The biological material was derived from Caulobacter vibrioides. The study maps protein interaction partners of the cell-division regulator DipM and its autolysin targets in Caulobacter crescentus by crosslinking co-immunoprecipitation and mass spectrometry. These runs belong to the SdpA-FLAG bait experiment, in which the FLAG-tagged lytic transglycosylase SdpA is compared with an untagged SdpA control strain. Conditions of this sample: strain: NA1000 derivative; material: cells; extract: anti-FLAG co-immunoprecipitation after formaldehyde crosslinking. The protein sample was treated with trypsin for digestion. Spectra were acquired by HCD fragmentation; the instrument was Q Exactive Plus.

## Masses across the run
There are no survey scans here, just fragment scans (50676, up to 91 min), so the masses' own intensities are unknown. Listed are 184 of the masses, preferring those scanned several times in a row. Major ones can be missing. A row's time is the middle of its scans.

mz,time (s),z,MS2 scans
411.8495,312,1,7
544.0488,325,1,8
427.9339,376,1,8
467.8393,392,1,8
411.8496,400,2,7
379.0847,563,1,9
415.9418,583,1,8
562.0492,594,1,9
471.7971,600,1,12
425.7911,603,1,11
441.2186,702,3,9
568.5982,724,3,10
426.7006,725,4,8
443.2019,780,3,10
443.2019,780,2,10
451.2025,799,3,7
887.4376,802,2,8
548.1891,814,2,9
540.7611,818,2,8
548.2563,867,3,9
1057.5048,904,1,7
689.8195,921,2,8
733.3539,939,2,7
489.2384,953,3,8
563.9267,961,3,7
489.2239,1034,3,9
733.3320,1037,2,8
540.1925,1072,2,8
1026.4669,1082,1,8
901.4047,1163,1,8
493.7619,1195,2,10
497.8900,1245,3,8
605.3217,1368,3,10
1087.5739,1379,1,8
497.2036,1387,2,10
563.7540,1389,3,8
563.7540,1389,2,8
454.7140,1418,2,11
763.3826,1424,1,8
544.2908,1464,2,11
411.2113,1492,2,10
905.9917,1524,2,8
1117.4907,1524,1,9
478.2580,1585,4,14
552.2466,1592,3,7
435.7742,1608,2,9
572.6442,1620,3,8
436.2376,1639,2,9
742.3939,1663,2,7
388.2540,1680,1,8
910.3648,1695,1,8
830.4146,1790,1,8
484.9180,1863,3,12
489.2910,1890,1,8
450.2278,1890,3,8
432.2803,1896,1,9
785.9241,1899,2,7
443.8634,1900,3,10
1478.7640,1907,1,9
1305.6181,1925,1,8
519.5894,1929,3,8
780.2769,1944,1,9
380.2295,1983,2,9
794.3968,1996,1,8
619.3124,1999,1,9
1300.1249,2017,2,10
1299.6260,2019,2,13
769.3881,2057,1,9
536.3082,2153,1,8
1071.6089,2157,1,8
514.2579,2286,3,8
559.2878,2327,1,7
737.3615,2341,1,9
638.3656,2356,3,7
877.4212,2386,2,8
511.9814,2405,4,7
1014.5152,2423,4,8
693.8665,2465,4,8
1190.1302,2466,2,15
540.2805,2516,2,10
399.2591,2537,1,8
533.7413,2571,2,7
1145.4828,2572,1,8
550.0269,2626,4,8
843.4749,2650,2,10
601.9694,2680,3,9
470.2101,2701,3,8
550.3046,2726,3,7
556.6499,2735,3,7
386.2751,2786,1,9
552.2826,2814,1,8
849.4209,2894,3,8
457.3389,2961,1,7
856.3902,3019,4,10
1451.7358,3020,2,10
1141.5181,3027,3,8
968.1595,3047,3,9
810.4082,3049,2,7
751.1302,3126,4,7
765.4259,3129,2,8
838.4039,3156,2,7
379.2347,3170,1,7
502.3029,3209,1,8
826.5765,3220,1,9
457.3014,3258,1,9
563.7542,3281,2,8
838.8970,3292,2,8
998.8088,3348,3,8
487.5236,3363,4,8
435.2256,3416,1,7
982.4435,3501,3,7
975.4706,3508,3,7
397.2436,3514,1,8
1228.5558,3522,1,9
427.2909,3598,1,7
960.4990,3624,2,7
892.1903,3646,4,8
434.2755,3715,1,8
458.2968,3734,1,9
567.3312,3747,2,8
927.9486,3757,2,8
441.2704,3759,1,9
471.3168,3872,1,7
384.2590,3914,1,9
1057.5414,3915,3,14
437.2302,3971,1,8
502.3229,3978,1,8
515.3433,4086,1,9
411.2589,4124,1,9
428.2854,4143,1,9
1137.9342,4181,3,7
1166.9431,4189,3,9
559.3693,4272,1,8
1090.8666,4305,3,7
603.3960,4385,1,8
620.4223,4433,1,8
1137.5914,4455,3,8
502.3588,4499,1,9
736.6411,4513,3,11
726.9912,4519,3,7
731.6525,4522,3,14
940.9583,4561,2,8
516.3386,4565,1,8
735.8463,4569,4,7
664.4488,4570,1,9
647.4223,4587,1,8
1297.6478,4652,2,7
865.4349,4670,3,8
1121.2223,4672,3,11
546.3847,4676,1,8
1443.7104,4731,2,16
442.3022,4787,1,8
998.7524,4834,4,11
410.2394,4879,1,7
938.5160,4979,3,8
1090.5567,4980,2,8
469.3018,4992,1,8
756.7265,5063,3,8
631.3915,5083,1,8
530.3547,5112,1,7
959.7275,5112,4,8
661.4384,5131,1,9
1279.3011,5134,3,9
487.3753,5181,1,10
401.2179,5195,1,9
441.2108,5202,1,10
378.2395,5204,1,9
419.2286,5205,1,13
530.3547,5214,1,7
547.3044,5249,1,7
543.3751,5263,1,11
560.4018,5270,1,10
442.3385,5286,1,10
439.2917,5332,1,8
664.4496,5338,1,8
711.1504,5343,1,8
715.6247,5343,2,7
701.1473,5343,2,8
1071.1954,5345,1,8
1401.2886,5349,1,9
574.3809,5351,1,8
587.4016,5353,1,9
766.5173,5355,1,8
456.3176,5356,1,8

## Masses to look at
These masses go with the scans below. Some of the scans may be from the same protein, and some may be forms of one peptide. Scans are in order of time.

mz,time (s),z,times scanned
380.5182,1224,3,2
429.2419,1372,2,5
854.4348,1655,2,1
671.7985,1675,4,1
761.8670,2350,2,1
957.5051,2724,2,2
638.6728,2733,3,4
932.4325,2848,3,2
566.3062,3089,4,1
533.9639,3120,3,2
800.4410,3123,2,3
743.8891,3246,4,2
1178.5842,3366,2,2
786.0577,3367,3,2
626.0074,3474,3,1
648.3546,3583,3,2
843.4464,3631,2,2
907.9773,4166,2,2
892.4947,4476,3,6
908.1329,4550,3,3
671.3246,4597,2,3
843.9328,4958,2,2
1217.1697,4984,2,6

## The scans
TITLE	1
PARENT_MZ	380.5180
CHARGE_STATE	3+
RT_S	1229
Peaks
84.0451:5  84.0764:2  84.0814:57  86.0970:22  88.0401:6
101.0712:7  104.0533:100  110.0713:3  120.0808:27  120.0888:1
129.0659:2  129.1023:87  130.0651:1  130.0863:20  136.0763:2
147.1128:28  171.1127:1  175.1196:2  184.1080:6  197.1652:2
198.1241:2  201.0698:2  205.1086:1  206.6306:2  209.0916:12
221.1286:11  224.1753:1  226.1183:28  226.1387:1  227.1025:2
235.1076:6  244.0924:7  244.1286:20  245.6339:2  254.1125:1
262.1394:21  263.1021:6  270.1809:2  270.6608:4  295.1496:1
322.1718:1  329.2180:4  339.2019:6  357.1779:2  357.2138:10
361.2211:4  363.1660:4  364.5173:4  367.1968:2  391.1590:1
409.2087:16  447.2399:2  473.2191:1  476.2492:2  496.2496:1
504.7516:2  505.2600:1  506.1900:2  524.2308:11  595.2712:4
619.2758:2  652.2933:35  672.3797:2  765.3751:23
Ion assignments: 84.0814 -> immonium K-NH3 | 86.0970 -> immonium L/I | 88.0401 -> immonium D | 101.0712 -> int(GA-CO) | 104.0533 -> immonium M | 120.0808 -> immonium F | 129.0659 -> int(GA) | 129.1023 -> y1-H2O | 130.0863 -> y1-NH3 | 147.1128 -> y1 | 171.1127 -> int(IG) | 205.1086 -> y3++ | 235.1076 -> int(DF-CO) | 244.0924 -> int(GAD) | 244.1286 -> y2-H2O | 262.1394 -> y2 | 263.1021 -> int(DF) | 357.1779 -> int(IGAD) | 357.2138 -> int(DKI) | 391.1590 -> int(GADF) | 409.2087 -> y3 | 447.2399 -> y8++ | 504.7516 -> y9++ | 524.2308 -> y4 | 595.2712 -> y5 | 652.2933 -> y6 | 765.3751 -> y7
Best match: MDKIGADFDK
ID confidence: 99%
Protein: Elongation factor G (fusA, B8H414)

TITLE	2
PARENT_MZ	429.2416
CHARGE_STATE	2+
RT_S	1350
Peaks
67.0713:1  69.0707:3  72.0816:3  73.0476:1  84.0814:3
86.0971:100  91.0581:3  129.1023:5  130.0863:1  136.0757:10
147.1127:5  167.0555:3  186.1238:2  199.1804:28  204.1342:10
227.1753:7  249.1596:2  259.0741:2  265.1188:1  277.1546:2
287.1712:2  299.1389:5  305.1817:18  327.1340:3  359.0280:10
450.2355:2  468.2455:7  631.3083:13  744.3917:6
Ion assignments: 84.0814 -> immonium K-NH3 | 86.0971 -> immonium L/I | 129.1023 -> y1-H2O | 130.0863 -> y1-NH3 | 136.0757 -> immonium Y | 147.1127 -> y1 | 186.1238 -> y2-H2O | 199.1804 -> a2 | 204.1342 -> y2 | 227.1753 -> b2 | 249.1596 -> int(LY-CO) | 265.1188 -> int(YT) | 277.1546 -> int(LY) | 287.1712 -> y3-H2O | 299.1389 -> int(YY-CO) | 305.1817 -> y3 | 327.1340 -> int(YY) | 450.2355 -> y4-H2O | 468.2455 -> y4 | 631.3083 -> y5 | 744.3917 -> y6
Best match: ILYYTGK
ID confidence: 99%
Protein: Elongation factor G (fusA, B8H414)

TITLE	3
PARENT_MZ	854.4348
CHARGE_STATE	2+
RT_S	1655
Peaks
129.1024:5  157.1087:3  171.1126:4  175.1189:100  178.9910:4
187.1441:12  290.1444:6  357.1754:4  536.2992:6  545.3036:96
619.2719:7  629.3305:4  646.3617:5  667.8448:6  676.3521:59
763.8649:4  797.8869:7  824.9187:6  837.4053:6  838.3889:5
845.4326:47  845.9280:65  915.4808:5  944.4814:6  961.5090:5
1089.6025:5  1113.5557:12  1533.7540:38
Ion assignments: 157.1087 -> y1-H2O | 171.1126 -> b2 | 175.1189 -> y1 | 290.1444 -> y2 | 357.1754 -> b4 | 536.2992 -> y9-H2O++ | 545.3036 -> y9++ | 619.2719 -> b6 | 629.3305 -> y5-NH3 | 646.3617 -> y5 | 667.8448 -> y11-NH3++ | 676.3521 -> y11++ | 797.8869 -> y14++ | 845.4326 -> p-H2O++ | 845.9280 -> p-NH3++ | 944.4814 -> y8-NH3 | 961.5090 -> y8 | 1089.6025 -> y9 | 1533.7540 -> b14
Best match: IGADFDKSVESIRDR
ID confidence: 99%
Protein: Elongation factor G (fusA, B8H414)

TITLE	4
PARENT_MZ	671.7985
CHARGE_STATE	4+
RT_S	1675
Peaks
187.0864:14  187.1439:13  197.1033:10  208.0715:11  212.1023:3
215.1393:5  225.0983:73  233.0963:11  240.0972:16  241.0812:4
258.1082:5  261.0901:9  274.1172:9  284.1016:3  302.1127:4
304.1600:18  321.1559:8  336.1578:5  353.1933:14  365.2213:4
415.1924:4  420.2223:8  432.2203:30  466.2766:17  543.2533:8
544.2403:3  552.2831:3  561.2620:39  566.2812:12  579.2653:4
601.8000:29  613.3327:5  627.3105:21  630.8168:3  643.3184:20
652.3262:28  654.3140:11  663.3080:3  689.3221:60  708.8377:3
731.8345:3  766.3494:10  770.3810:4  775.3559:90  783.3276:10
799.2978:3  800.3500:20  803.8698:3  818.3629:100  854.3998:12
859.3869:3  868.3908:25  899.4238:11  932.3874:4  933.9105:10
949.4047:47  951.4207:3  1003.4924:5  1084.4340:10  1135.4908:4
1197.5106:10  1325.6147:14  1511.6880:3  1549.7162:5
Ion assignments: 197.1033 -> a2 | 225.0983 -> b2 | 233.0963 -> int(TM) | 240.0972 -> int(EQ-H2O) | 258.1082 -> int(EQ) | 261.0901 -> int(ME) | 274.1172 -> int(DW-CO) | 302.1127 -> int(DW) | 304.1600 -> y2 | 336.1578 -> y5-H2O++ | 353.1933 -> b3 | 415.1924 -> y3-NH3 | 432.2203 -> y3 | 466.2766 -> b4 | 543.2533 -> y4-H2O | 544.2403 -> y4-NH3 | 561.2620 -> y4 | 566.2812 -> b11++ | 579.2653 -> b16+++ | 601.8000 -> b12++ | 643.3184 -> b13-H2O++ | 652.3262 -> b13++ | 689.3221 -> y5 | 708.8377 -> b14-H2O++ | 766.3494 -> b15-H2O++ | 775.3559 -> b15++ | 800.3500 -> y6-H2O | 818.3629 -> y6 | 859.3869 -> b16-H2O++ | 868.3908 -> b16++ | 932.3874 -> y7-NH3 | 933.9105 -> b17++ | 949.4047 -> y7 | 1003.4924 -> b9 | 1135.4908 -> y8 | 1549.7162 -> b15
Best match: SHKIGEVHDGAATMDWMEQEQER
ID confidence: 99%
Protein: Elongation factor G (fusA, B8H414)

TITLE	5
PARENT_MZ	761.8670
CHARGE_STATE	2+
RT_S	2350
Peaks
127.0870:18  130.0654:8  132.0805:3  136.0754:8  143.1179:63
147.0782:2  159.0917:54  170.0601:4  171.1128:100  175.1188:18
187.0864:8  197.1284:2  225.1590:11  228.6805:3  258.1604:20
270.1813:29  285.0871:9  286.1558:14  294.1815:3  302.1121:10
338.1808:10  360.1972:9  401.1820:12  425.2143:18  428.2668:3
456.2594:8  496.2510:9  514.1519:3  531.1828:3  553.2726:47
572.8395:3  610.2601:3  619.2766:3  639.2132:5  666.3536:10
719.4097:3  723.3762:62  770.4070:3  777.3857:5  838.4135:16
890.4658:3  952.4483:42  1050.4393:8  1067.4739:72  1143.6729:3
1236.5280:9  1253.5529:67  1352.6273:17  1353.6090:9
Ion assignments: 136.0754 -> immonium Y | 143.1179 -> a2 | 159.0917 -> immonium W | 171.1128 -> b2 | 175.1188 -> y1 | 258.1604 -> int(VW-CO) | 270.1813 -> b3 | 286.1558 -> int(VW) | 302.1121 -> int(WD) | 338.1808 -> y2 | 401.1820 -> int(VWD) | 425.2143 -> y3 | 428.2668 -> a4 | 456.2594 -> b4 | 496.2510 -> y4 | 531.1828 -> int(WDND) | 553.2726 -> y5 | 666.3536 -> y6 | 723.3762 -> y7 | 952.4483 -> y9 | 1050.4393 -> y10-NH3 | 1067.4739 -> y10 | 1236.5280 -> y11-NH3 | 1253.5529 -> y11 | 1352.6273 -> y12
Best match: AVVWDNDGLGASYR
ID confidence: 99%
Protein: Elongation factor G (fusA, B8H414)

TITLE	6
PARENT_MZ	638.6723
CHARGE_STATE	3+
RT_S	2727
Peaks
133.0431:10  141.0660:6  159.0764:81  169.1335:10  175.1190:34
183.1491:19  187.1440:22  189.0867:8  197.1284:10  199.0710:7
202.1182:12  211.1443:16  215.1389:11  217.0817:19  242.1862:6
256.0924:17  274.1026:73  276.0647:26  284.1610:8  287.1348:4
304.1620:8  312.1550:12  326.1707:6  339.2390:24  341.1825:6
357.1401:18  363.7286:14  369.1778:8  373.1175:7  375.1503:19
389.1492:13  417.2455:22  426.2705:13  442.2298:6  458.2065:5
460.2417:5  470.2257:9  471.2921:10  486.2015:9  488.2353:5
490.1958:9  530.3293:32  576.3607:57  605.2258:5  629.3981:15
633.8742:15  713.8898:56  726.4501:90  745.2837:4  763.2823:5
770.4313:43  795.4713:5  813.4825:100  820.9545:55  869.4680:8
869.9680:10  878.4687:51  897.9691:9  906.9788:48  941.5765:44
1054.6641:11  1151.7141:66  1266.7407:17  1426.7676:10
Ion assignments: 133.0431 -> immonium C(cam) | 141.0660 -> b2-H2O | 159.0764 -> b2 | 169.1335 -> int(PV-CO) | 175.1190 -> y1 | 183.1491 -> int(PL-CO) | 187.1440 -> int(TL-CO) | 189.0867 -> int(DT-CO) | 197.1284 -> int(PV) | 199.0710 -> int(DT-H2O) | 211.1443 -> int(PL) | 215.1389 -> int(TL) | 217.0817 -> int(DT) | 242.1862 -> int(LK) | 256.0924 -> b3-H2O | 274.1026 -> b3 | 276.0647 -> int(C[Carbamidomethyl]D) | 284.1610 -> int(SPV) | 287.1348 -> y2-NH3 | 304.1620 -> y2 | 326.1707 -> int(DPL) | 339.2390 -> int(PLK) | 357.1401 -> b4-H2O | 363.7286 -> y6++ | 373.1175 -> int(C[Carbamidomethyl]DP) | 375.1503 -> b4 | 389.1492 -> int(LC[Carbamidomethyl]D) | 417.2455 -> y3 | 426.2705 -> int(PLKS) | 460.2417 -> a5 | 470.2257 -> b5-H2O | 471.2921 -> y8++ | 486.2015 -> int(LC[Carbamidomethyl]DP) | 488.2353 -> b5 | 490.1958 -> int(DTLC[Carbamidomethyl]) | 530.3293 -> y4 | 576.3607 -> y10++ | 629.3981 -> y5 | 633.8742 -> y11++ | 713.8898 -> y12++ | 726.4501 -> y6 | 745.2837 -> b7-H2O | 770.4313 -> y13++ | 795.4713 -> y7-H2O | 813.4825 -> y7 | 820.9545 -> y14++ | 869.4680 -> y15-H2O++ | 869.9680 -> y15-H2O++ M+1 | 878.4687 -> y15++ | 897.9691 -> y16-H2O++ | 906.9788 -> y16++ | 941.5765 -> y8 | 1054.6641 -> y9 | 1151.7141 -> y10 | 1266.7407 -> y11 | 1426.7676 -> y12
Best match: TGDTLC[Carbamidomethyl]DPLKSPVILER
ID confidence: 99%
Protein: Elongation factor G (fusA, B8H414)

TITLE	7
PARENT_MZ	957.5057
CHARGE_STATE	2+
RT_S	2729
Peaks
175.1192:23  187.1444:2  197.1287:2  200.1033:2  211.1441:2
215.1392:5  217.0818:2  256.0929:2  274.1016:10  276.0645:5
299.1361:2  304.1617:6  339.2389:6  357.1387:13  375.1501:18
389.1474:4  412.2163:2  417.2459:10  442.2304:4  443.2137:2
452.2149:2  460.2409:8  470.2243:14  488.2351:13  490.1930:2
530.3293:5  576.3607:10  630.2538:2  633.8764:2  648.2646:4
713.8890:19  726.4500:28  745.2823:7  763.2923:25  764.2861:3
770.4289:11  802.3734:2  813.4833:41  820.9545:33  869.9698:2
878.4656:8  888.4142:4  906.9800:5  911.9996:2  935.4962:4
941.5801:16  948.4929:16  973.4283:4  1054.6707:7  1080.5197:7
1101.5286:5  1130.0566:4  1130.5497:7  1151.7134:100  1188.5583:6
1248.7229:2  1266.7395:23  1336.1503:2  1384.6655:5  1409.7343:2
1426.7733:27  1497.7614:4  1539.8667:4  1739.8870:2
Same neutral mass as scan 6, in a different charge state and at about the same time. Recurring here: that scan's y11, y11++, y12, y12++, y13++, y14++, y15++ and y16++.
Ion assignments: 175.1192 -> y1 | 187.1444 -> int(TL-CO) | 197.1287 -> int(PV) | 211.1441 -> int(PL) | 215.1392 -> int(TL) | 217.0818 -> int(DT) | 256.0929 -> b3-H2O | 274.1016 -> b3 | 276.0645 -> int(C[Carbamidomethyl]D) | 304.1617 -> y2 | 339.2389 -> int(PLK) | 357.1387 -> b4-H2O | 375.1501 -> b4 | 389.1474 -> int(LC[Carbamidomethyl]D) | 417.2459 -> y3 | 460.2409 -> a5 | 470.2243 -> b5-H2O | 488.2351 -> b5 | 490.1930 -> int(DTLC[Carbamidomethyl]) | 530.3293 -> y4 | 576.3607 -> y10++ | 630.2538 -> b6-H2O | 633.8764 -> y11++ | 648.2646 -> b6 | 713.8890 -> y12++ | 726.4500 -> y6 | 745.2823 -> b7-H2O | 763.2923 -> b7 | 770.4289 -> y13++ | 813.4833 -> y7 | 820.9545 -> y14++ | 878.4656 -> y15++ | 906.9800 -> y16++ | 941.5801 -> y8 | 948.4929 -> p-H2O++ | 973.4283 -> b9 | 1054.6707 -> y9 | 1101.5286 -> b10 | 1151.7134 -> y10 | 1188.5583 -> b11 | 1248.7229 -> y11-H2O | 1266.7395 -> y11 | 1384.6655 -> b13 | 1409.7343 -> y12-NH3 | 1426.7733 -> y12 | 1497.7614 -> b14 | 1539.8667 -> y13 | 1739.8870 -> b16
Best match: TGDTLC[Carbamidomethyl]DPLKSPVILER
ID confidence: 99%
Protein: Elongation factor G (fusA, B8H414)

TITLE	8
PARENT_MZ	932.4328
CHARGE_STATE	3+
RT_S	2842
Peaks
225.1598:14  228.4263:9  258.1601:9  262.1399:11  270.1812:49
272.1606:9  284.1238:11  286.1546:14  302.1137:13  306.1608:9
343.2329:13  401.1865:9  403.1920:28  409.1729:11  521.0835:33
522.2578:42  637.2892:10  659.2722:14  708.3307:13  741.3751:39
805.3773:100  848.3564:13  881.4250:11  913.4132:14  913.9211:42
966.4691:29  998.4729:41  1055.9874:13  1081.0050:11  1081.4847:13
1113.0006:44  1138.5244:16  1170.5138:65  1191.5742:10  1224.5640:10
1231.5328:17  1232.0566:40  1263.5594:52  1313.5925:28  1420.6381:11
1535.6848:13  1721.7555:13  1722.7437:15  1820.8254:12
Ion assignments: 258.1601 -> int(VW-CO) | 262.1399 -> y2 | 270.1812 -> b3 | 284.1238 -> int(PAD) | 286.1546 -> int(VW) | 302.1137 -> int(WD) | 403.1920 -> y7++ | 409.1729 -> y3 | 522.2578 -> y4 | 637.2892 -> y5 | 659.2722 -> int(PADLM[Oxidation]D) | 708.3307 -> y6 | 741.3751 -> y7-CH4SO | 805.3773 -> y7 | 913.4132 -> y16++ | 966.4691 -> y18-CH4SO++ | 998.4729 -> y18++ | 1055.9874 -> y19++ | 1081.0050 -> y20-CH4SO++ | 1081.4847 -> b11-NH3 | 1113.0006 -> y20++ | 1138.5244 -> y21-CH4SO++ | 1170.5138 -> y21++ | 1263.5594 -> y22++
Best match: AVVWDNDGLGASYRDEEIPADLM[Oxidation]DK
ID confidence: 99%
Protein: Elongation factor G (fusA, B8H414)

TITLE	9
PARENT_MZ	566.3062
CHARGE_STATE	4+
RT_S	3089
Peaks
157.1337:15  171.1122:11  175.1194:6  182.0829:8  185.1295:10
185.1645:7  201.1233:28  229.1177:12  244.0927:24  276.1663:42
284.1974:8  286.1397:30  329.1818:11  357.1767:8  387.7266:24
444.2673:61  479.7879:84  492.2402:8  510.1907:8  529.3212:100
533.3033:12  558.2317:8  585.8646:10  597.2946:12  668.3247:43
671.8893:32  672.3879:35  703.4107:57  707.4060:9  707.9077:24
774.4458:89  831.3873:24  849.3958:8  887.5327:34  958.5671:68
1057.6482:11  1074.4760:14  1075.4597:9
Ion assignments: 157.1337 -> int(AL-CO) | 171.1122 -> int(VA) | 175.1194 -> y1 | 185.1295 -> int(AL) | 201.1233 -> int(DI-CO) | 229.1177 -> int(DI) | 244.0927 -> int(AGD) | 276.1663 -> y2 | 284.1974 -> int(IVA) | 286.1397 -> int(GDI) | 329.1818 -> int(KEA) | 357.1767 -> int(AGDI) | 387.7266 -> y7++ | 444.2673 -> y8++ | 479.7879 -> y9++ | 529.3212 -> y10++ | 533.3033 -> y4 | 585.8646 -> y11++ | 597.2946 -> b5-H2O | 668.3247 -> b6-H2O | 671.8893 -> y13++ | 672.3879 -> y13++ M+1 | 703.4107 -> y6 | 707.4060 -> y14++ | 774.4458 -> y7 | 831.3873 -> b7-H2O | 849.3958 -> b7 | 887.5327 -> y8 | 958.5671 -> y9 | 1057.6482 -> y10 | 1074.4760 -> b10-H2O | 1075.4597 -> b10-NH3
Best match: EDIKEAYAGDIVALAGLKETR
ID confidence: 99%
Protein: Elongation factor G (fusA, B8H414)

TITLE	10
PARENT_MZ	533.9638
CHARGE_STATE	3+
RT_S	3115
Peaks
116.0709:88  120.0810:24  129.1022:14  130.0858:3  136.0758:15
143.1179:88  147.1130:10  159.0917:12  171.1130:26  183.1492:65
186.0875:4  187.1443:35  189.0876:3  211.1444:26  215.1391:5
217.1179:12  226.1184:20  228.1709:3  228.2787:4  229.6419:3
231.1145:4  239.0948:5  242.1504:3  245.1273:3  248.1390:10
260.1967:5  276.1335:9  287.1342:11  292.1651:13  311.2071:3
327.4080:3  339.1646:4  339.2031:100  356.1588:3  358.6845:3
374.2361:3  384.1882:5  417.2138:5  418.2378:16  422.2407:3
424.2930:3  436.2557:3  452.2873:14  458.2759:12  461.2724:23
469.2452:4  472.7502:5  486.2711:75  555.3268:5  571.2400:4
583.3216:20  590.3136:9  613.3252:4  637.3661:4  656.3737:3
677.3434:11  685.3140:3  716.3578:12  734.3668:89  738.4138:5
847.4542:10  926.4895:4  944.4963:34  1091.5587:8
Ion assignments: 120.0810 -> immonium F | 129.1022 -> y1-H2O | 130.0858 -> y1-NH3 | 143.1179 -> a2 | 147.1130 -> y1 | 171.1130 -> b2 | 260.1967 -> y2 | 339.2031 -> int(PIQ) | 358.6845 -> y7-H2O++ | 374.2361 -> y3 | 461.2724 -> y4 | 472.7502 -> y9++ | 486.2711 -> int(PIQF) | 583.3216 -> int(PIQFP) | 590.3136 -> y5 | 656.3737 -> b6 | 677.3434 -> y6 | 716.3578 -> y7-H2O | 734.3668 -> y7 | 847.4542 -> y8 | 926.4895 -> y9-H2O | 944.4963 -> y9 | 1091.5587 -> y10
Best match: AVPIQFPIGSESNLK
ID confidence: 99%
Protein: Elongation factor G (fusA, B8H414)

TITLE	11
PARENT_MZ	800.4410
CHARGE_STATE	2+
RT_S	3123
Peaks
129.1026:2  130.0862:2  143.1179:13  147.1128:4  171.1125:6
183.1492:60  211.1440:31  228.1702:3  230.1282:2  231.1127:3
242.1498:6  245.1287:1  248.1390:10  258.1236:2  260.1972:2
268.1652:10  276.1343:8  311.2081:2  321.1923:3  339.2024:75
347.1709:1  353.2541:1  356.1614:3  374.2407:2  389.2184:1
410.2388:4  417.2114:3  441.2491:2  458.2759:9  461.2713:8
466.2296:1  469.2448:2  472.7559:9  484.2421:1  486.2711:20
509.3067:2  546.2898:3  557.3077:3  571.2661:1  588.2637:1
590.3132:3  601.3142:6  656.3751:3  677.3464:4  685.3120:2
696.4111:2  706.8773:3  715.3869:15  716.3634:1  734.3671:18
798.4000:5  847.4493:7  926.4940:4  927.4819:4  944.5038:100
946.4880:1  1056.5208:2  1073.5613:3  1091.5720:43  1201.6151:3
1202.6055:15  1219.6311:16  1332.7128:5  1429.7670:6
Same neutral mass as scan 10, in a different charge state and at about the same time. Shared peaks include scan 10's y4, y5, y6, y7, y8, y9, y9++ and y10.
Ion assignments: 129.1026 -> y1-H2O | 130.0862 -> y1-NH3 | 143.1179 -> a2 | 147.1128 -> y1 | 171.1125 -> b2 | 183.1492 -> int(PI-CO) | 211.1440 -> int(PI) | 242.1498 -> int(IQ) | 245.1287 -> int(FP) | 248.1390 -> int(QF-CO) | 260.1972 -> y2 | 268.1652 -> b3 | 276.1343 -> int(QF) | 339.2024 -> int(PIQ) | 374.2407 -> y3 | 389.2184 -> int(IQF) | 461.2713 -> y4 | 472.7559 -> y9++ | 484.2421 -> int(PIGSE) | 486.2711 -> int(PIQF) | 509.3067 -> b5 | 546.2898 -> y10++ | 590.3132 -> y5 | 601.3142 -> y11-H2O++ | 656.3751 -> b6 | 677.3464 -> y6 | 696.4111 -> int(PIQFPI) | 706.8773 -> y13-NH3++ | 715.3869 -> y13++ | 716.3634 -> y7-H2O | 734.3671 -> y7 | 847.4493 -> y8 | 926.4940 -> y9-H2O | 927.4819 -> y9-NH3 | 944.5038 -> y9 | 1073.5613 -> y10-H2O | 1091.5720 -> y10 | 1201.6151 -> y11-H2O | 1202.6055 -> y11-NH3 | 1219.6311 -> y11 | 1332.7128 -> y12 | 1429.7670 -> y13
Best match: AVPIQFPIGSESNLK
ID confidence: 99%
Protein: Elongation factor G (fusA, B8H414)

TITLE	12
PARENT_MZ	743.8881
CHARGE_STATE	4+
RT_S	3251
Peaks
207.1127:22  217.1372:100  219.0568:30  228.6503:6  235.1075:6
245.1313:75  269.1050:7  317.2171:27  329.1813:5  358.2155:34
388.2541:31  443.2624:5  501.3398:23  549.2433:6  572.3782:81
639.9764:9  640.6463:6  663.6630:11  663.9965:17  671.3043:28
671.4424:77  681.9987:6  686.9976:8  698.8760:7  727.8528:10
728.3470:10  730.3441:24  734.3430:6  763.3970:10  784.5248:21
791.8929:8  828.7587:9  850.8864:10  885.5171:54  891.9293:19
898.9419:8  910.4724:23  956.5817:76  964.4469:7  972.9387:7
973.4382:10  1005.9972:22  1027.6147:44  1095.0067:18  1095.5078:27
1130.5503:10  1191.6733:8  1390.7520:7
Ion assignments: 207.1127 -> int(AY-CO) | 217.1372 -> a2 | 235.1075 -> int(AY) | 245.1313 -> b2 | 269.1050 -> int(MH) | 317.2171 -> y3 | 329.1813 -> int(KEA) | 358.2155 -> b3 | 388.2541 -> y4 | 501.3398 -> y5 | 572.3782 -> y6 | 671.3043 -> b11++ | 671.4424 -> y7 | 727.8528 -> b12++ | 730.3441 -> b19+++ | 784.5248 -> y8 | 791.8929 -> b13++ | 828.7587 -> y23+++ | 891.9293 -> b15++ | 956.5817 -> y10 | 964.4469 -> b16-H2O++ | 1027.6147 -> y11 | 1095.0067 -> b19++ | 1095.5078 -> b19++ M+1 | 1390.7520 -> y14
Best match: MLLMHSNNREDIKEAYAGDIVALAGLK
ID confidence: 99%
Protein: Elongation factor G (fusA, B8H414)

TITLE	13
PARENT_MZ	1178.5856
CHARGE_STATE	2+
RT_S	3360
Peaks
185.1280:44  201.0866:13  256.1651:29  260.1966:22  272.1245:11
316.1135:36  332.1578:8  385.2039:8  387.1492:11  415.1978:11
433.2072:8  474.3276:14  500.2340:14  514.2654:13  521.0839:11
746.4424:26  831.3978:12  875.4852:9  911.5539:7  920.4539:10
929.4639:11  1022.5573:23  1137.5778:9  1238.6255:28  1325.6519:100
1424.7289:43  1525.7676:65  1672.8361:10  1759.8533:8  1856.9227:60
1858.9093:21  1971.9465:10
Ion assignments: 185.1280 -> b2 | 201.0866 -> int(AE) | 256.1651 -> b3 | 260.1966 -> y2 | 272.1245 -> int(AAE) | 316.1135 -> int(AED) | 332.1578 -> int(PSF) | 385.2039 -> b4 | 387.1492 -> int(AAED) | 433.2072 -> int(PSFT) | 474.3276 -> y4 | 500.2340 -> b5 | 746.4424 -> y7 | 831.3978 -> b8 | 875.4852 -> y8 | 920.4539 -> y17-NH3++ | 1022.5573 -> y9 | 1137.5778 -> y10 | 1238.6255 -> y11 | 1325.6519 -> y12 | 1424.7289 -> y13 | 1525.7676 -> y14 | 1672.8361 -> y15 | 1759.8533 -> y16 | 1856.9227 -> y17 | 1971.9465 -> y18
Best match: LAAEDPSFTVSTDFESGQTILK
ID confidence: 99%
Protein: Elongation factor G (fusA, B8H414)

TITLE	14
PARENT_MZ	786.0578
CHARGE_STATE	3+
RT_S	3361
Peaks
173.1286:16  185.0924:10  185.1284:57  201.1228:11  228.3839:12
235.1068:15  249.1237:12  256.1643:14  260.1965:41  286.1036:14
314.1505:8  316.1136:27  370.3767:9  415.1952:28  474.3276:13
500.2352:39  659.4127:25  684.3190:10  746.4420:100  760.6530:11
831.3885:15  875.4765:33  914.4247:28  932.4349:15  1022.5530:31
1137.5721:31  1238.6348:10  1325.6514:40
The same neutral mass as scan 13, in a different charge state and at about the same time. Recurring here: scan 13's y2, y4, y7, y8, y9, y10, y11 and y12.
Ion assignments: 173.1286 -> int(TV-CO) | 185.0924 -> int(PS) | 185.1284 -> b2 | 201.1228 -> int(TV) | 235.1068 -> int(SF) | 249.1237 -> int(FT) | 256.1643 -> b3 | 260.1965 -> y2 | 316.1136 -> int(AED) | 474.3276 -> y4 | 500.2352 -> b5 | 659.4127 -> y6 | 684.3190 -> b7 | 746.4420 -> y7 | 831.3885 -> b8 | 875.4765 -> y8 | 914.4247 -> b9-H2O | 932.4349 -> b9 | 1022.5530 -> y9 | 1137.5721 -> y10 | 1238.6348 -> y11 | 1325.6514 -> y12
Best match: LAAEDPSFTVSTDFESGQTILK
ID confidence: 99%
Protein: Elongation factor G (fusA, B8H414)

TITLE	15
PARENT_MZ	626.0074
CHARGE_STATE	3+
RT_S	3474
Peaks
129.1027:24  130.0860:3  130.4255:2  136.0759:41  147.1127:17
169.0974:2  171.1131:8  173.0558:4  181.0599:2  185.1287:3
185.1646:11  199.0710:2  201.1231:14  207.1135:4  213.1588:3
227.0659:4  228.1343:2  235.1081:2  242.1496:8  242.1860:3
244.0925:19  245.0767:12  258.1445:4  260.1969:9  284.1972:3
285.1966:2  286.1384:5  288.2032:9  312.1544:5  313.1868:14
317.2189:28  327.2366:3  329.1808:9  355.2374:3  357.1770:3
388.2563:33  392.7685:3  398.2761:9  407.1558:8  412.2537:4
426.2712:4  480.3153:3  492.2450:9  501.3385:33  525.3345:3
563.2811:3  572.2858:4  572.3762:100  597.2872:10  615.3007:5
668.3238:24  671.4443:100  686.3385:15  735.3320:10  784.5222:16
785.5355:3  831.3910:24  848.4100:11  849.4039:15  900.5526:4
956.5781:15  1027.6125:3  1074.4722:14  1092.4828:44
Compared with scan 9, this peptide measures about 386.20 Da lighter. Recurring here: scan 9's b7. Moved by the same mass: scan 9's y4 to 147.1127 (y1 here), y6 to 317.2189 (y3 here), y7 to 388.2563 (y4 here), y8 to 501.3385 (y5 here), y9 to 572.3762 (y6 here).
Ion assignments: 129.1027 -> y1-H2O | 130.0860 -> y1-NH3 | 136.0759 -> immonium Y | 147.1127 -> y1 | 171.1131 -> int(VA) | 173.0558 -> int(GD) | 185.1287 -> int(AL) | 185.1646 -> int(IV-CO) | 207.1135 -> int(AY-CO) | 213.1588 -> int(IV) | 227.0659 -> b2-H2O | 235.1081 -> int(AY) | 242.1496 -> int(LAG) | 242.1860 -> y2-H2O | 244.0925 -> int(AGD) | 245.0767 -> b2 | 258.1445 -> int(KE) | 260.1969 -> y2 | 284.1972 -> int(IVA) | 286.1384 -> int(GDI) | 313.1868 -> int(ALAG) | 317.2189 -> y3 | 329.1808 -> int(KEA) | 357.1770 -> int(AGDI) | 388.2563 -> y4 | 392.7685 -> y8++ | 407.1558 -> int(YAGD) | 492.2450 -> int(KEAY) | 501.3385 -> y5 | 572.3762 -> y6 | 597.2872 -> b5-H2O | 615.3007 -> b5 | 668.3238 -> b6-H2O | 671.4443 -> y7 | 686.3385 -> b6 | 784.5222 -> y8 | 831.3910 -> b7-H2O | 849.4039 -> b7 | 956.5781 -> y10 | 1027.6125 -> y11 | 1074.4722 -> b10-H2O | 1092.4828 -> b10
Best match: EDIKEAYAGDIVALAGLK
ID confidence: 99%
Protein: Elongation factor G (fusA, B8H414)

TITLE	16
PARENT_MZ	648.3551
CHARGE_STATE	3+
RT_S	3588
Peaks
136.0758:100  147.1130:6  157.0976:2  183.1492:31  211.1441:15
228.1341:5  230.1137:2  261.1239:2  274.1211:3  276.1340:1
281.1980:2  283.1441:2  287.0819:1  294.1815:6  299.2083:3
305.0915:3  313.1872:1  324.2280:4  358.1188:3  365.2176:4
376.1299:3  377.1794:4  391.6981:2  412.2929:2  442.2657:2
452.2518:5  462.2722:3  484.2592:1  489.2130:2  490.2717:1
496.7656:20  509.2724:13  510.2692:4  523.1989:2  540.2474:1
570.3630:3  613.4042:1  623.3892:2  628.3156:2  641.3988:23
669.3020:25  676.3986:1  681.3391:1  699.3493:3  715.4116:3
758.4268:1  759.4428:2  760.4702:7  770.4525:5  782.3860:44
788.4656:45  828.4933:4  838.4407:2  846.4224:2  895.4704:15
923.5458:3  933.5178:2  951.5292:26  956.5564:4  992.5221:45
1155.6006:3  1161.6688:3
Ion assignments: 136.0758 -> immonium Y | 147.1130 -> y1 | 183.1492 -> int(PI-CO) | 211.1441 -> int(PI) | 230.1137 -> int(TGA) | 261.1239 -> int(YP) | 274.1211 -> int(LC[Carbamidomethyl]) | 276.1340 -> int(GAF) | 281.1980 -> b3-H2O | 287.0819 -> int(C[Carbamidomethyl]GS-H2O) | 294.1815 -> y2 | 299.2083 -> b3 | 305.0915 -> int(C[Carbamidomethyl]GS) | 324.2280 -> int(PIL) | 365.2176 -> y3 | 376.1299 -> int(C[Carbamidomethyl]GSA) | 377.1794 -> int(TGAF) | 391.6981 -> y7++ | 412.2929 -> b4 | 452.2518 -> y4 | 484.2592 -> int(PILC[Carbamidomethyl]) | 496.7656 -> y9++ | 509.2724 -> y5 | 570.3630 -> b6 | 613.4042 -> a7 | 623.3892 -> b7-H2O | 628.3156 -> int(PILC[Carbamidomethyl]GS) | 641.3988 -> b7 | 669.3020 -> y6 | 760.4702 -> a8 | 770.4525 -> b8-H2O | 782.3860 -> y7 | 788.4656 -> b8 | 895.4704 -> y8 | 933.5178 -> b9-H2O | 951.5292 -> b9 | 992.5221 -> y9 | 1155.6006 -> y10 | 1161.6688 -> b11
Best match: KAVLTGAFYPILC[Carbamidomethyl]GSAFK
ID confidence: 99%
Protein: Elongation factor G (fusA, B8H414)

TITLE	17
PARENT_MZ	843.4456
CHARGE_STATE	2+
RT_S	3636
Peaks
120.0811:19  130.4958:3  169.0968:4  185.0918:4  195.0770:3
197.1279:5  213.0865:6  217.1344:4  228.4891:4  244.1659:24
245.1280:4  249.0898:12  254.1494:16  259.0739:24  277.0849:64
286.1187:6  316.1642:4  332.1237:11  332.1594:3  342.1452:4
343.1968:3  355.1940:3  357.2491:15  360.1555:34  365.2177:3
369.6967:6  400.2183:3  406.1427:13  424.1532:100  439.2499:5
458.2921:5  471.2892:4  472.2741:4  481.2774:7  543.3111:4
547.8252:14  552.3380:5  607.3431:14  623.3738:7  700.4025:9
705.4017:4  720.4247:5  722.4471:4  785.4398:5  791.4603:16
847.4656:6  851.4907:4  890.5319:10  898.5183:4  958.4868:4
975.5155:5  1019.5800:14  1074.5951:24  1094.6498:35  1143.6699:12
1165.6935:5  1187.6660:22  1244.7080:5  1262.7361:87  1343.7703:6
Ion assignments: 120.0811 -> immonium F | 169.0968 -> int(PA) | 197.1279 -> int(PV) | 213.0865 -> b2-CH4SO | 217.1344 -> int(FP-CO) | 244.1659 -> y2 | 245.1280 -> int(FP) | 249.0898 -> a2 | 259.0739 -> b2-H2O | 277.0849 -> b2 | 316.1642 -> int(FPA) | 355.1940 -> y3-H2O | 360.1555 -> b3-CH4SO | 365.2177 -> int(PAPV) | 406.1427 -> b3-H2O | 424.1532 -> b3 | 472.2741 -> y4 | 543.3111 -> y5 | 547.8252 -> y10++ | 552.3380 -> int(PVIEI) | 607.3431 -> int(PAPVIE) | 623.3738 -> int(PVIEIA) | 705.4017 -> y13++ | 785.4398 -> y7 | 898.5183 -> y8 | 1094.6498 -> y10 | 1165.6935 -> y11 | 1244.7080 -> y12-H2O | 1262.7361 -> y12
Best match: M[Oxidation]EFPAPVIEIAVEPK
ID confidence: 99%
Protein: Elongation factor G (fusA, B8H414)
Probable co-eluting peptide: GTLAGVIVQFGGQTPLK [z=2] - 343.1968 -> b4 | 357.2491 -> y3 | 400.2183 -> b5 | 700.4025 -> y7 | 847.4656 -> y8 | 1074.5951 -> y10 | 1343.7703 -> y13

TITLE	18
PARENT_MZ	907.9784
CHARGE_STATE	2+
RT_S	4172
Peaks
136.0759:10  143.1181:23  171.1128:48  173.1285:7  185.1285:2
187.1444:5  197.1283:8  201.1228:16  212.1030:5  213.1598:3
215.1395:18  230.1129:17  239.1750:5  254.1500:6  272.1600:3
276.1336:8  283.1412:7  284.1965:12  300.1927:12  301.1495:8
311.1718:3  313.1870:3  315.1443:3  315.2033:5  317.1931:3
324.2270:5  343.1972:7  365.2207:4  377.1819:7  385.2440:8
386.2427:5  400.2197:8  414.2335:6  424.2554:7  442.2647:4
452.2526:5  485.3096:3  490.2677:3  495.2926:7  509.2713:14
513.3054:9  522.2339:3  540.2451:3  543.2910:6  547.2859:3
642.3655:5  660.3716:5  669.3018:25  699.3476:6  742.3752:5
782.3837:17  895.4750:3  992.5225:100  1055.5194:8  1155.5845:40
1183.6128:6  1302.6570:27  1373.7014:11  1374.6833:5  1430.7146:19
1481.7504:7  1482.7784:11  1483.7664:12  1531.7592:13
Relative to scan 16, this peptide measures about 128.10 Da lighter. The peaks in common include scan 16's y3, y4, y5, y6, y7, y8, y9 and y10. Moved by the same mass: that scan's b3 to 171.1128 (b2 here), b4 to 284.1965 (b3 here), b6 to 442.2647 (b5 here), b7 to 513.3054 (b6 here), b8 to 660.3716 (b7 here).
Ion assignments: 136.0759 -> immonium Y | 143.1181 -> a2 | 171.1128 -> b2 | 187.1444 -> int(LT-CO) | 197.1283 -> int(LT-H2O) | 212.1030 -> int(TGA-H2O) | 213.1598 -> int(VL) | 215.1395 -> int(LT) | 230.1129 -> int(TGA) | 254.1500 -> int(LTG-H2O) | 272.1600 -> int(LTG) | 276.1336 -> int(GAF) | 284.1965 -> b3 | 324.2270 -> int(PIL) | 343.1972 -> int(LTGA) | 365.2207 -> y3 | 377.1819 -> int(TGAF) | 385.2440 -> b4 | 424.2554 -> b5-H2O | 442.2647 -> b5 | 452.2526 -> y4 | 485.3096 -> a6 | 495.2926 -> b6-H2O | 509.2713 -> y5 | 513.3054 -> b6 | 642.3655 -> b7-H2O | 660.3716 -> b7 | 669.3018 -> y6 | 782.3837 -> y7 | 895.4750 -> y8 | 992.5225 -> y9 | 1155.5845 -> y10 | 1302.6570 -> y11 | 1373.7014 -> y12 | 1430.7146 -> y13 | 1531.7592 -> y14
Best match: AVLTGAFYPILC[Carbamidomethyl]GSAFK
ID confidence: 99%
Protein: Elongation factor G (fusA, B8H414)

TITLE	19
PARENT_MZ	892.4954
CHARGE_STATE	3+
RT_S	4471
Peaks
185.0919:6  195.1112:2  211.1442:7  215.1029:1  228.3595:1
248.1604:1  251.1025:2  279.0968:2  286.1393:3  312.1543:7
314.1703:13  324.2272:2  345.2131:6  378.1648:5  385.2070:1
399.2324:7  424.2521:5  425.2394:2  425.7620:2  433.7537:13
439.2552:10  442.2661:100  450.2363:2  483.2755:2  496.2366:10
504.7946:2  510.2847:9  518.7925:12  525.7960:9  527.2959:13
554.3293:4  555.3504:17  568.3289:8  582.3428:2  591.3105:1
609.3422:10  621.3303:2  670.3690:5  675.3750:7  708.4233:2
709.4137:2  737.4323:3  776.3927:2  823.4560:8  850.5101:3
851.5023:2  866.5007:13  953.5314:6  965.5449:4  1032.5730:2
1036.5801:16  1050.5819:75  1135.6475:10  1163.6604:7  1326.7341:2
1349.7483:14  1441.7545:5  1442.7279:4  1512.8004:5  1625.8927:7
Ion assignments: 185.0919 -> int(PS) | 195.1112 -> int(PP) | 211.1442 -> int(PL) | 215.1029 -> int(VD) | 248.1604 -> y2 | 251.1025 -> int(DY-CO) | 279.0968 -> int(DY) | 286.1393 -> int(DAV) | 312.1543 -> int(PVD) | 314.1703 -> int(VVD) | 324.2272 -> int(PLL) | 345.2131 -> y3 | 378.1648 -> int(VDY) | 385.2070 -> int(DAVV) | 399.2324 -> b4 | 424.2521 -> y4-H2O | 425.2394 -> y4-NH3 | 425.7620 -> b8++ | 433.7537 -> y8++ | 439.2552 -> int(PLLD) | 442.2661 -> y4 | 483.2755 -> b9++ | 510.2847 -> b10-NH3++ | 518.7925 -> b10++ | 525.7960 -> y10++ | 527.2959 -> b5 | 555.3504 -> y5 | 568.3289 -> b11++ | 582.3428 -> y11++ | 609.3422 -> b12-NH3++ | 675.3750 -> b13++ | 737.4323 -> b7 | 850.5101 -> b8 | 866.5007 -> y8 | 953.5314 -> y9 | 965.5449 -> b9 | 1032.5730 -> y10-H2O | 1036.5801 -> b10 | 1050.5819 -> y10 | 1135.6475 -> b11 | 1163.6604 -> y11 | 1326.7341 -> y12 | 1349.7483 -> b13 | 1441.7545 -> y13 | 1512.8004 -> b14 | 1625.8927 -> b15
Best match: NKGVQPLLDAVVDYLPSPVDIPPTK
ID confidence: 99%
Protein: Elongation factor G (fusA, B8H414)

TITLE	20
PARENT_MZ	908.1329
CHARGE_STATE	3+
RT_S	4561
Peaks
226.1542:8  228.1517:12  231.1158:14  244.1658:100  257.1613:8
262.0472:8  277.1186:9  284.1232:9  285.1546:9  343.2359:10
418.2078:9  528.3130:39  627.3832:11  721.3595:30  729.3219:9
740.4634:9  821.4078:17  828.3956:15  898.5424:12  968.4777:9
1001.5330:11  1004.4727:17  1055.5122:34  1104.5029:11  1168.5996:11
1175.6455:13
Ion assignments: 226.1542 -> y2-H2O | 231.1158 -> b2 | 244.1658 -> y2 | 277.1186 -> int(FE) | 284.1232 -> int(EPG) | 285.1546 -> int(VGGA) | 343.2359 -> y3 | 528.3130 -> y6 | 627.3832 -> y7 | 721.3595 -> b6 | 740.4634 -> y8 | 898.5424 -> y10 | 1001.5330 -> y21++ | 1004.4727 -> b9
Best match: VMITFEPGEPGSGFVFESAIVGGAVPK
ID confidence: 90%
Protein: Elongation factor G (fusA, B8H414)

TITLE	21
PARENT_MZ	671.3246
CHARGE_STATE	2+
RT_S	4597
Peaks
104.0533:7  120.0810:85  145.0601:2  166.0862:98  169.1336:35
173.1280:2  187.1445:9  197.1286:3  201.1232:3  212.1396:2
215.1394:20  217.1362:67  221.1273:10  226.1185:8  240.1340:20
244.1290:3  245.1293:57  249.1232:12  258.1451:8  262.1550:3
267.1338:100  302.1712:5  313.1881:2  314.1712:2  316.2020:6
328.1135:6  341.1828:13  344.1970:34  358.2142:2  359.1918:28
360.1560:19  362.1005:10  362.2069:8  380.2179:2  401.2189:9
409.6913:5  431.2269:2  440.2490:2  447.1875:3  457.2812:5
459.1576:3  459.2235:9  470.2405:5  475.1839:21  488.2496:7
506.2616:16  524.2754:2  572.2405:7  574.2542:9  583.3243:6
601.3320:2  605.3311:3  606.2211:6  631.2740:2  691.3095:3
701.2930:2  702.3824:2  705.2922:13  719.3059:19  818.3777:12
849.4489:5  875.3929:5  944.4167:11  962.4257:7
Ion assignments: 104.0533 -> immonium M | 120.0810 -> immonium F | 145.0601 -> int(GS) | 166.0862 -> y1 | 173.1280 -> int(SL-CO) | 187.1445 -> int(LT-CO) | 197.1286 -> int(LT-H2O) | 201.1232 -> int(SL) | 215.1394 -> int(LT) | 217.1362 -> a2 | 226.1185 -> int(VGS-H2O) | 240.1340 -> int(GSL-H2O) | 244.1290 -> int(VGS) | 245.1293 -> b2 | 249.1232 -> y2-H2O | 258.1451 -> int(GSL) | 267.1338 -> y2 | 302.1712 -> int(SLT) | 328.1135 -> int(DDP) | 344.1970 -> int(PFV) | 359.1918 -> int(GSLT) | 360.1560 -> b3 | 362.1005 -> int(MDD) | 362.2069 -> y3-H2O | 380.2179 -> y3 | 401.2189 -> int(PFVG) | 447.1875 -> a4 | 459.1576 -> int(MDDP) | 459.2235 -> int(DPFV) | 475.1839 -> b4 | 488.2496 -> int(PFVGS) | 506.2616 -> y5-H2O | 524.2754 -> y5 | 572.2405 -> b5 | 601.3320 -> int(PFVGSL) | 605.3311 -> y6-H2O | 691.3095 -> a6 | 701.2930 -> b6-H2O | 719.3059 -> b6 | 818.3777 -> b7 | 849.4489 -> y8-H2O | 875.3929 -> b8 | 944.4167 -> b9-H2O | 962.4257 -> b9
Best match: IMDDPFVGSLTF
ID confidence: 99%
Protein: Elongation factor G (fusA, B8H414)

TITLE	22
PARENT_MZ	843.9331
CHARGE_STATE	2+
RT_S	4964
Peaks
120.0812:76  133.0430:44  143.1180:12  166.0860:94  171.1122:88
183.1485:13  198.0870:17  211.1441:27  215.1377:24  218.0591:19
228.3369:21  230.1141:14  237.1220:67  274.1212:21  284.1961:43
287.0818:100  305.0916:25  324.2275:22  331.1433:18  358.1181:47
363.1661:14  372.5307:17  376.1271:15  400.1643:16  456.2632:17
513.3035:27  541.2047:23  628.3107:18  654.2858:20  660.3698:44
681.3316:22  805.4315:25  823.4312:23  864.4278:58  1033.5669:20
Against scan 18, the neutral mass is about 128.09 Da lighter. Shared peaks include scan 18's b2, b3, b6 and b7. Shifted by that mass: that scan's y6 to 541.2047 (y5 here), y7 to 654.2858 (y6 here), y9 to 864.4278 (y8 here).
Ion assignments: 120.0812 -> immonium F | 133.0430 -> immonium C(cam) | 143.1180 -> a2 | 166.0860 -> y1 | 171.1122 -> b2 | 183.1485 -> int(PI-CO) | 211.1441 -> int(PI) | 215.1377 -> int(LT) | 218.0591 -> int(C[Carbamidomethyl]G) | 230.1141 -> int(TGA) | 237.1220 -> y2 | 274.1212 -> int(LC[Carbamidomethyl]) | 284.1961 -> b3 | 287.0818 -> int(C[Carbamidomethyl]GS-H2O) | 305.0916 -> int(C[Carbamidomethyl]GS) | 324.2275 -> int(PIL) | 331.1433 -> int(LC[Carbamidomethyl]G) | 363.1661 -> y4-H2O | 376.1271 -> int(C[Carbamidomethyl]GSA) | 513.3035 -> b6 | 541.2047 -> y5 | 628.3107 -> int(PILC[Carbamidomethyl]GS) | 654.2858 -> y6 | 660.3698 -> b7 | 805.4315 -> b8-H2O | 823.4312 -> b8 | 864.4278 -> y8 | 1033.5669 -> b10
Best match: AVLTGAFYPILC[Carbamidomethyl]GSAF
ID confidence: 99%
Protein: Elongation factor G (fusA, B8H414)

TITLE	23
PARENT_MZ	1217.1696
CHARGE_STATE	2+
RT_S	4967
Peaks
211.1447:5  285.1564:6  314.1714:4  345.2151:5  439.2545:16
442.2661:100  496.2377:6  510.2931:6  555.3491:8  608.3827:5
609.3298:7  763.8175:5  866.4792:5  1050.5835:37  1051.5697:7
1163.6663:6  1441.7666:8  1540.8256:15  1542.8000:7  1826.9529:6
Against scan 19, the neutral mass is about 242.14 Da lighter. The peaks in common include that scan's y3, y4, y5, y10, y11 and y13. Shifted by that mass: scan 19's b5 to 285.1564 (b3 here), b8 to 608.3827 (b6 here).
Ion assignments: 211.1447 -> int(PL) | 285.1564 -> b3 | 314.1714 -> int(VVD) | 345.2151 -> y3 | 439.2545 -> int(PLLD) | 442.2661 -> y4 | 496.2377 -> int(PSPVD) | 510.2931 -> int(PLLDA) | 555.3491 -> y5 | 608.3827 -> b6 | 1050.5835 -> y10 | 1163.6663 -> y11 | 1441.7666 -> y13 | 1540.8256 -> y14
Best match: GVQPLLDAVVDYLPSPVDIPPTK
ID confidence: 90%
Protein: Elongation factor G (fusA, B8H414)

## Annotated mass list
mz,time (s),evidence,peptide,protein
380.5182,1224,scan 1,MDKIGADFDK,fusA
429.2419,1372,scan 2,ILYYTGK,fusA
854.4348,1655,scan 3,IGADFDKSVESIRDR,fusA
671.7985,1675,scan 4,SHKIGEVHDGAATMDWMEQEQER,fusA
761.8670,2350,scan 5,AVVWDNDGLGASYR,fusA
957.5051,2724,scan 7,TGDTLC[Carbamidomethyl]DPLKSPVILER,fusA
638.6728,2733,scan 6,TGDTLC[Carbamidomethyl]DPLKSPVILER,fusA
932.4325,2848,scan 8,AVVWDNDGLGASYRDEEIPADLM[Oxidation]DK,fusA
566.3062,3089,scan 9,EDIKEAYAGDIVALAGLKETR,fusA
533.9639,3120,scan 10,AVPIQFPIGSESNLK,fusA
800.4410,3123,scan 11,AVPIQFPIGSESNLK,fusA
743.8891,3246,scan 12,MLLMHSNNREDIKEAYAGDIVALAGLK,fusA
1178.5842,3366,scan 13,LAAEDPSFTVSTDFESGQTILK,fusA
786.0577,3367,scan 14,LAAEDPSFTVSTDFESGQTILK,fusA
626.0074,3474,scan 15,EDIKEAYAGDIVALAGLK,fusA
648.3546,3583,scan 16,KAVLTGAFYPILC[Carbamidomethyl]GSAFK,fusA
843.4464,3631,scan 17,M[Oxidation]EFPAPVIEIAVEPK,fusA
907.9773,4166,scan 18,AVLTGAFYPILC[Carbamidomethyl]GSAFK,fusA
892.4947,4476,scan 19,NKGVQPLLDAVVDYLPSPVDIPPTK,fusA
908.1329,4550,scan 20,VMITFEPGEPGSGFVFESAIVGGAVPK,fusA
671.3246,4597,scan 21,IMDDPFVGSLTF,fusA
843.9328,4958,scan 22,AVLTGAFYPILC[Carbamidomethyl]GSAF,fusA
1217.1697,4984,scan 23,GVQPLLDAVVDYLPSPVDIPPTK,fusA

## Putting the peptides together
- Scans 1, 2, 3, 4, 5, 6, 7, 8, 9, 10, 11, 12, 13, 14, 15, 16, 17, 18, 19, 20, 21, 22 and 23: 20 peptides of Elongation factor G (fusA, B8H414). These scans cover residues 30-59, 137-154, 159-173, 183-207, 247-289, 316-327, 355-416, 431-452 and 510-536 of its 692 residues.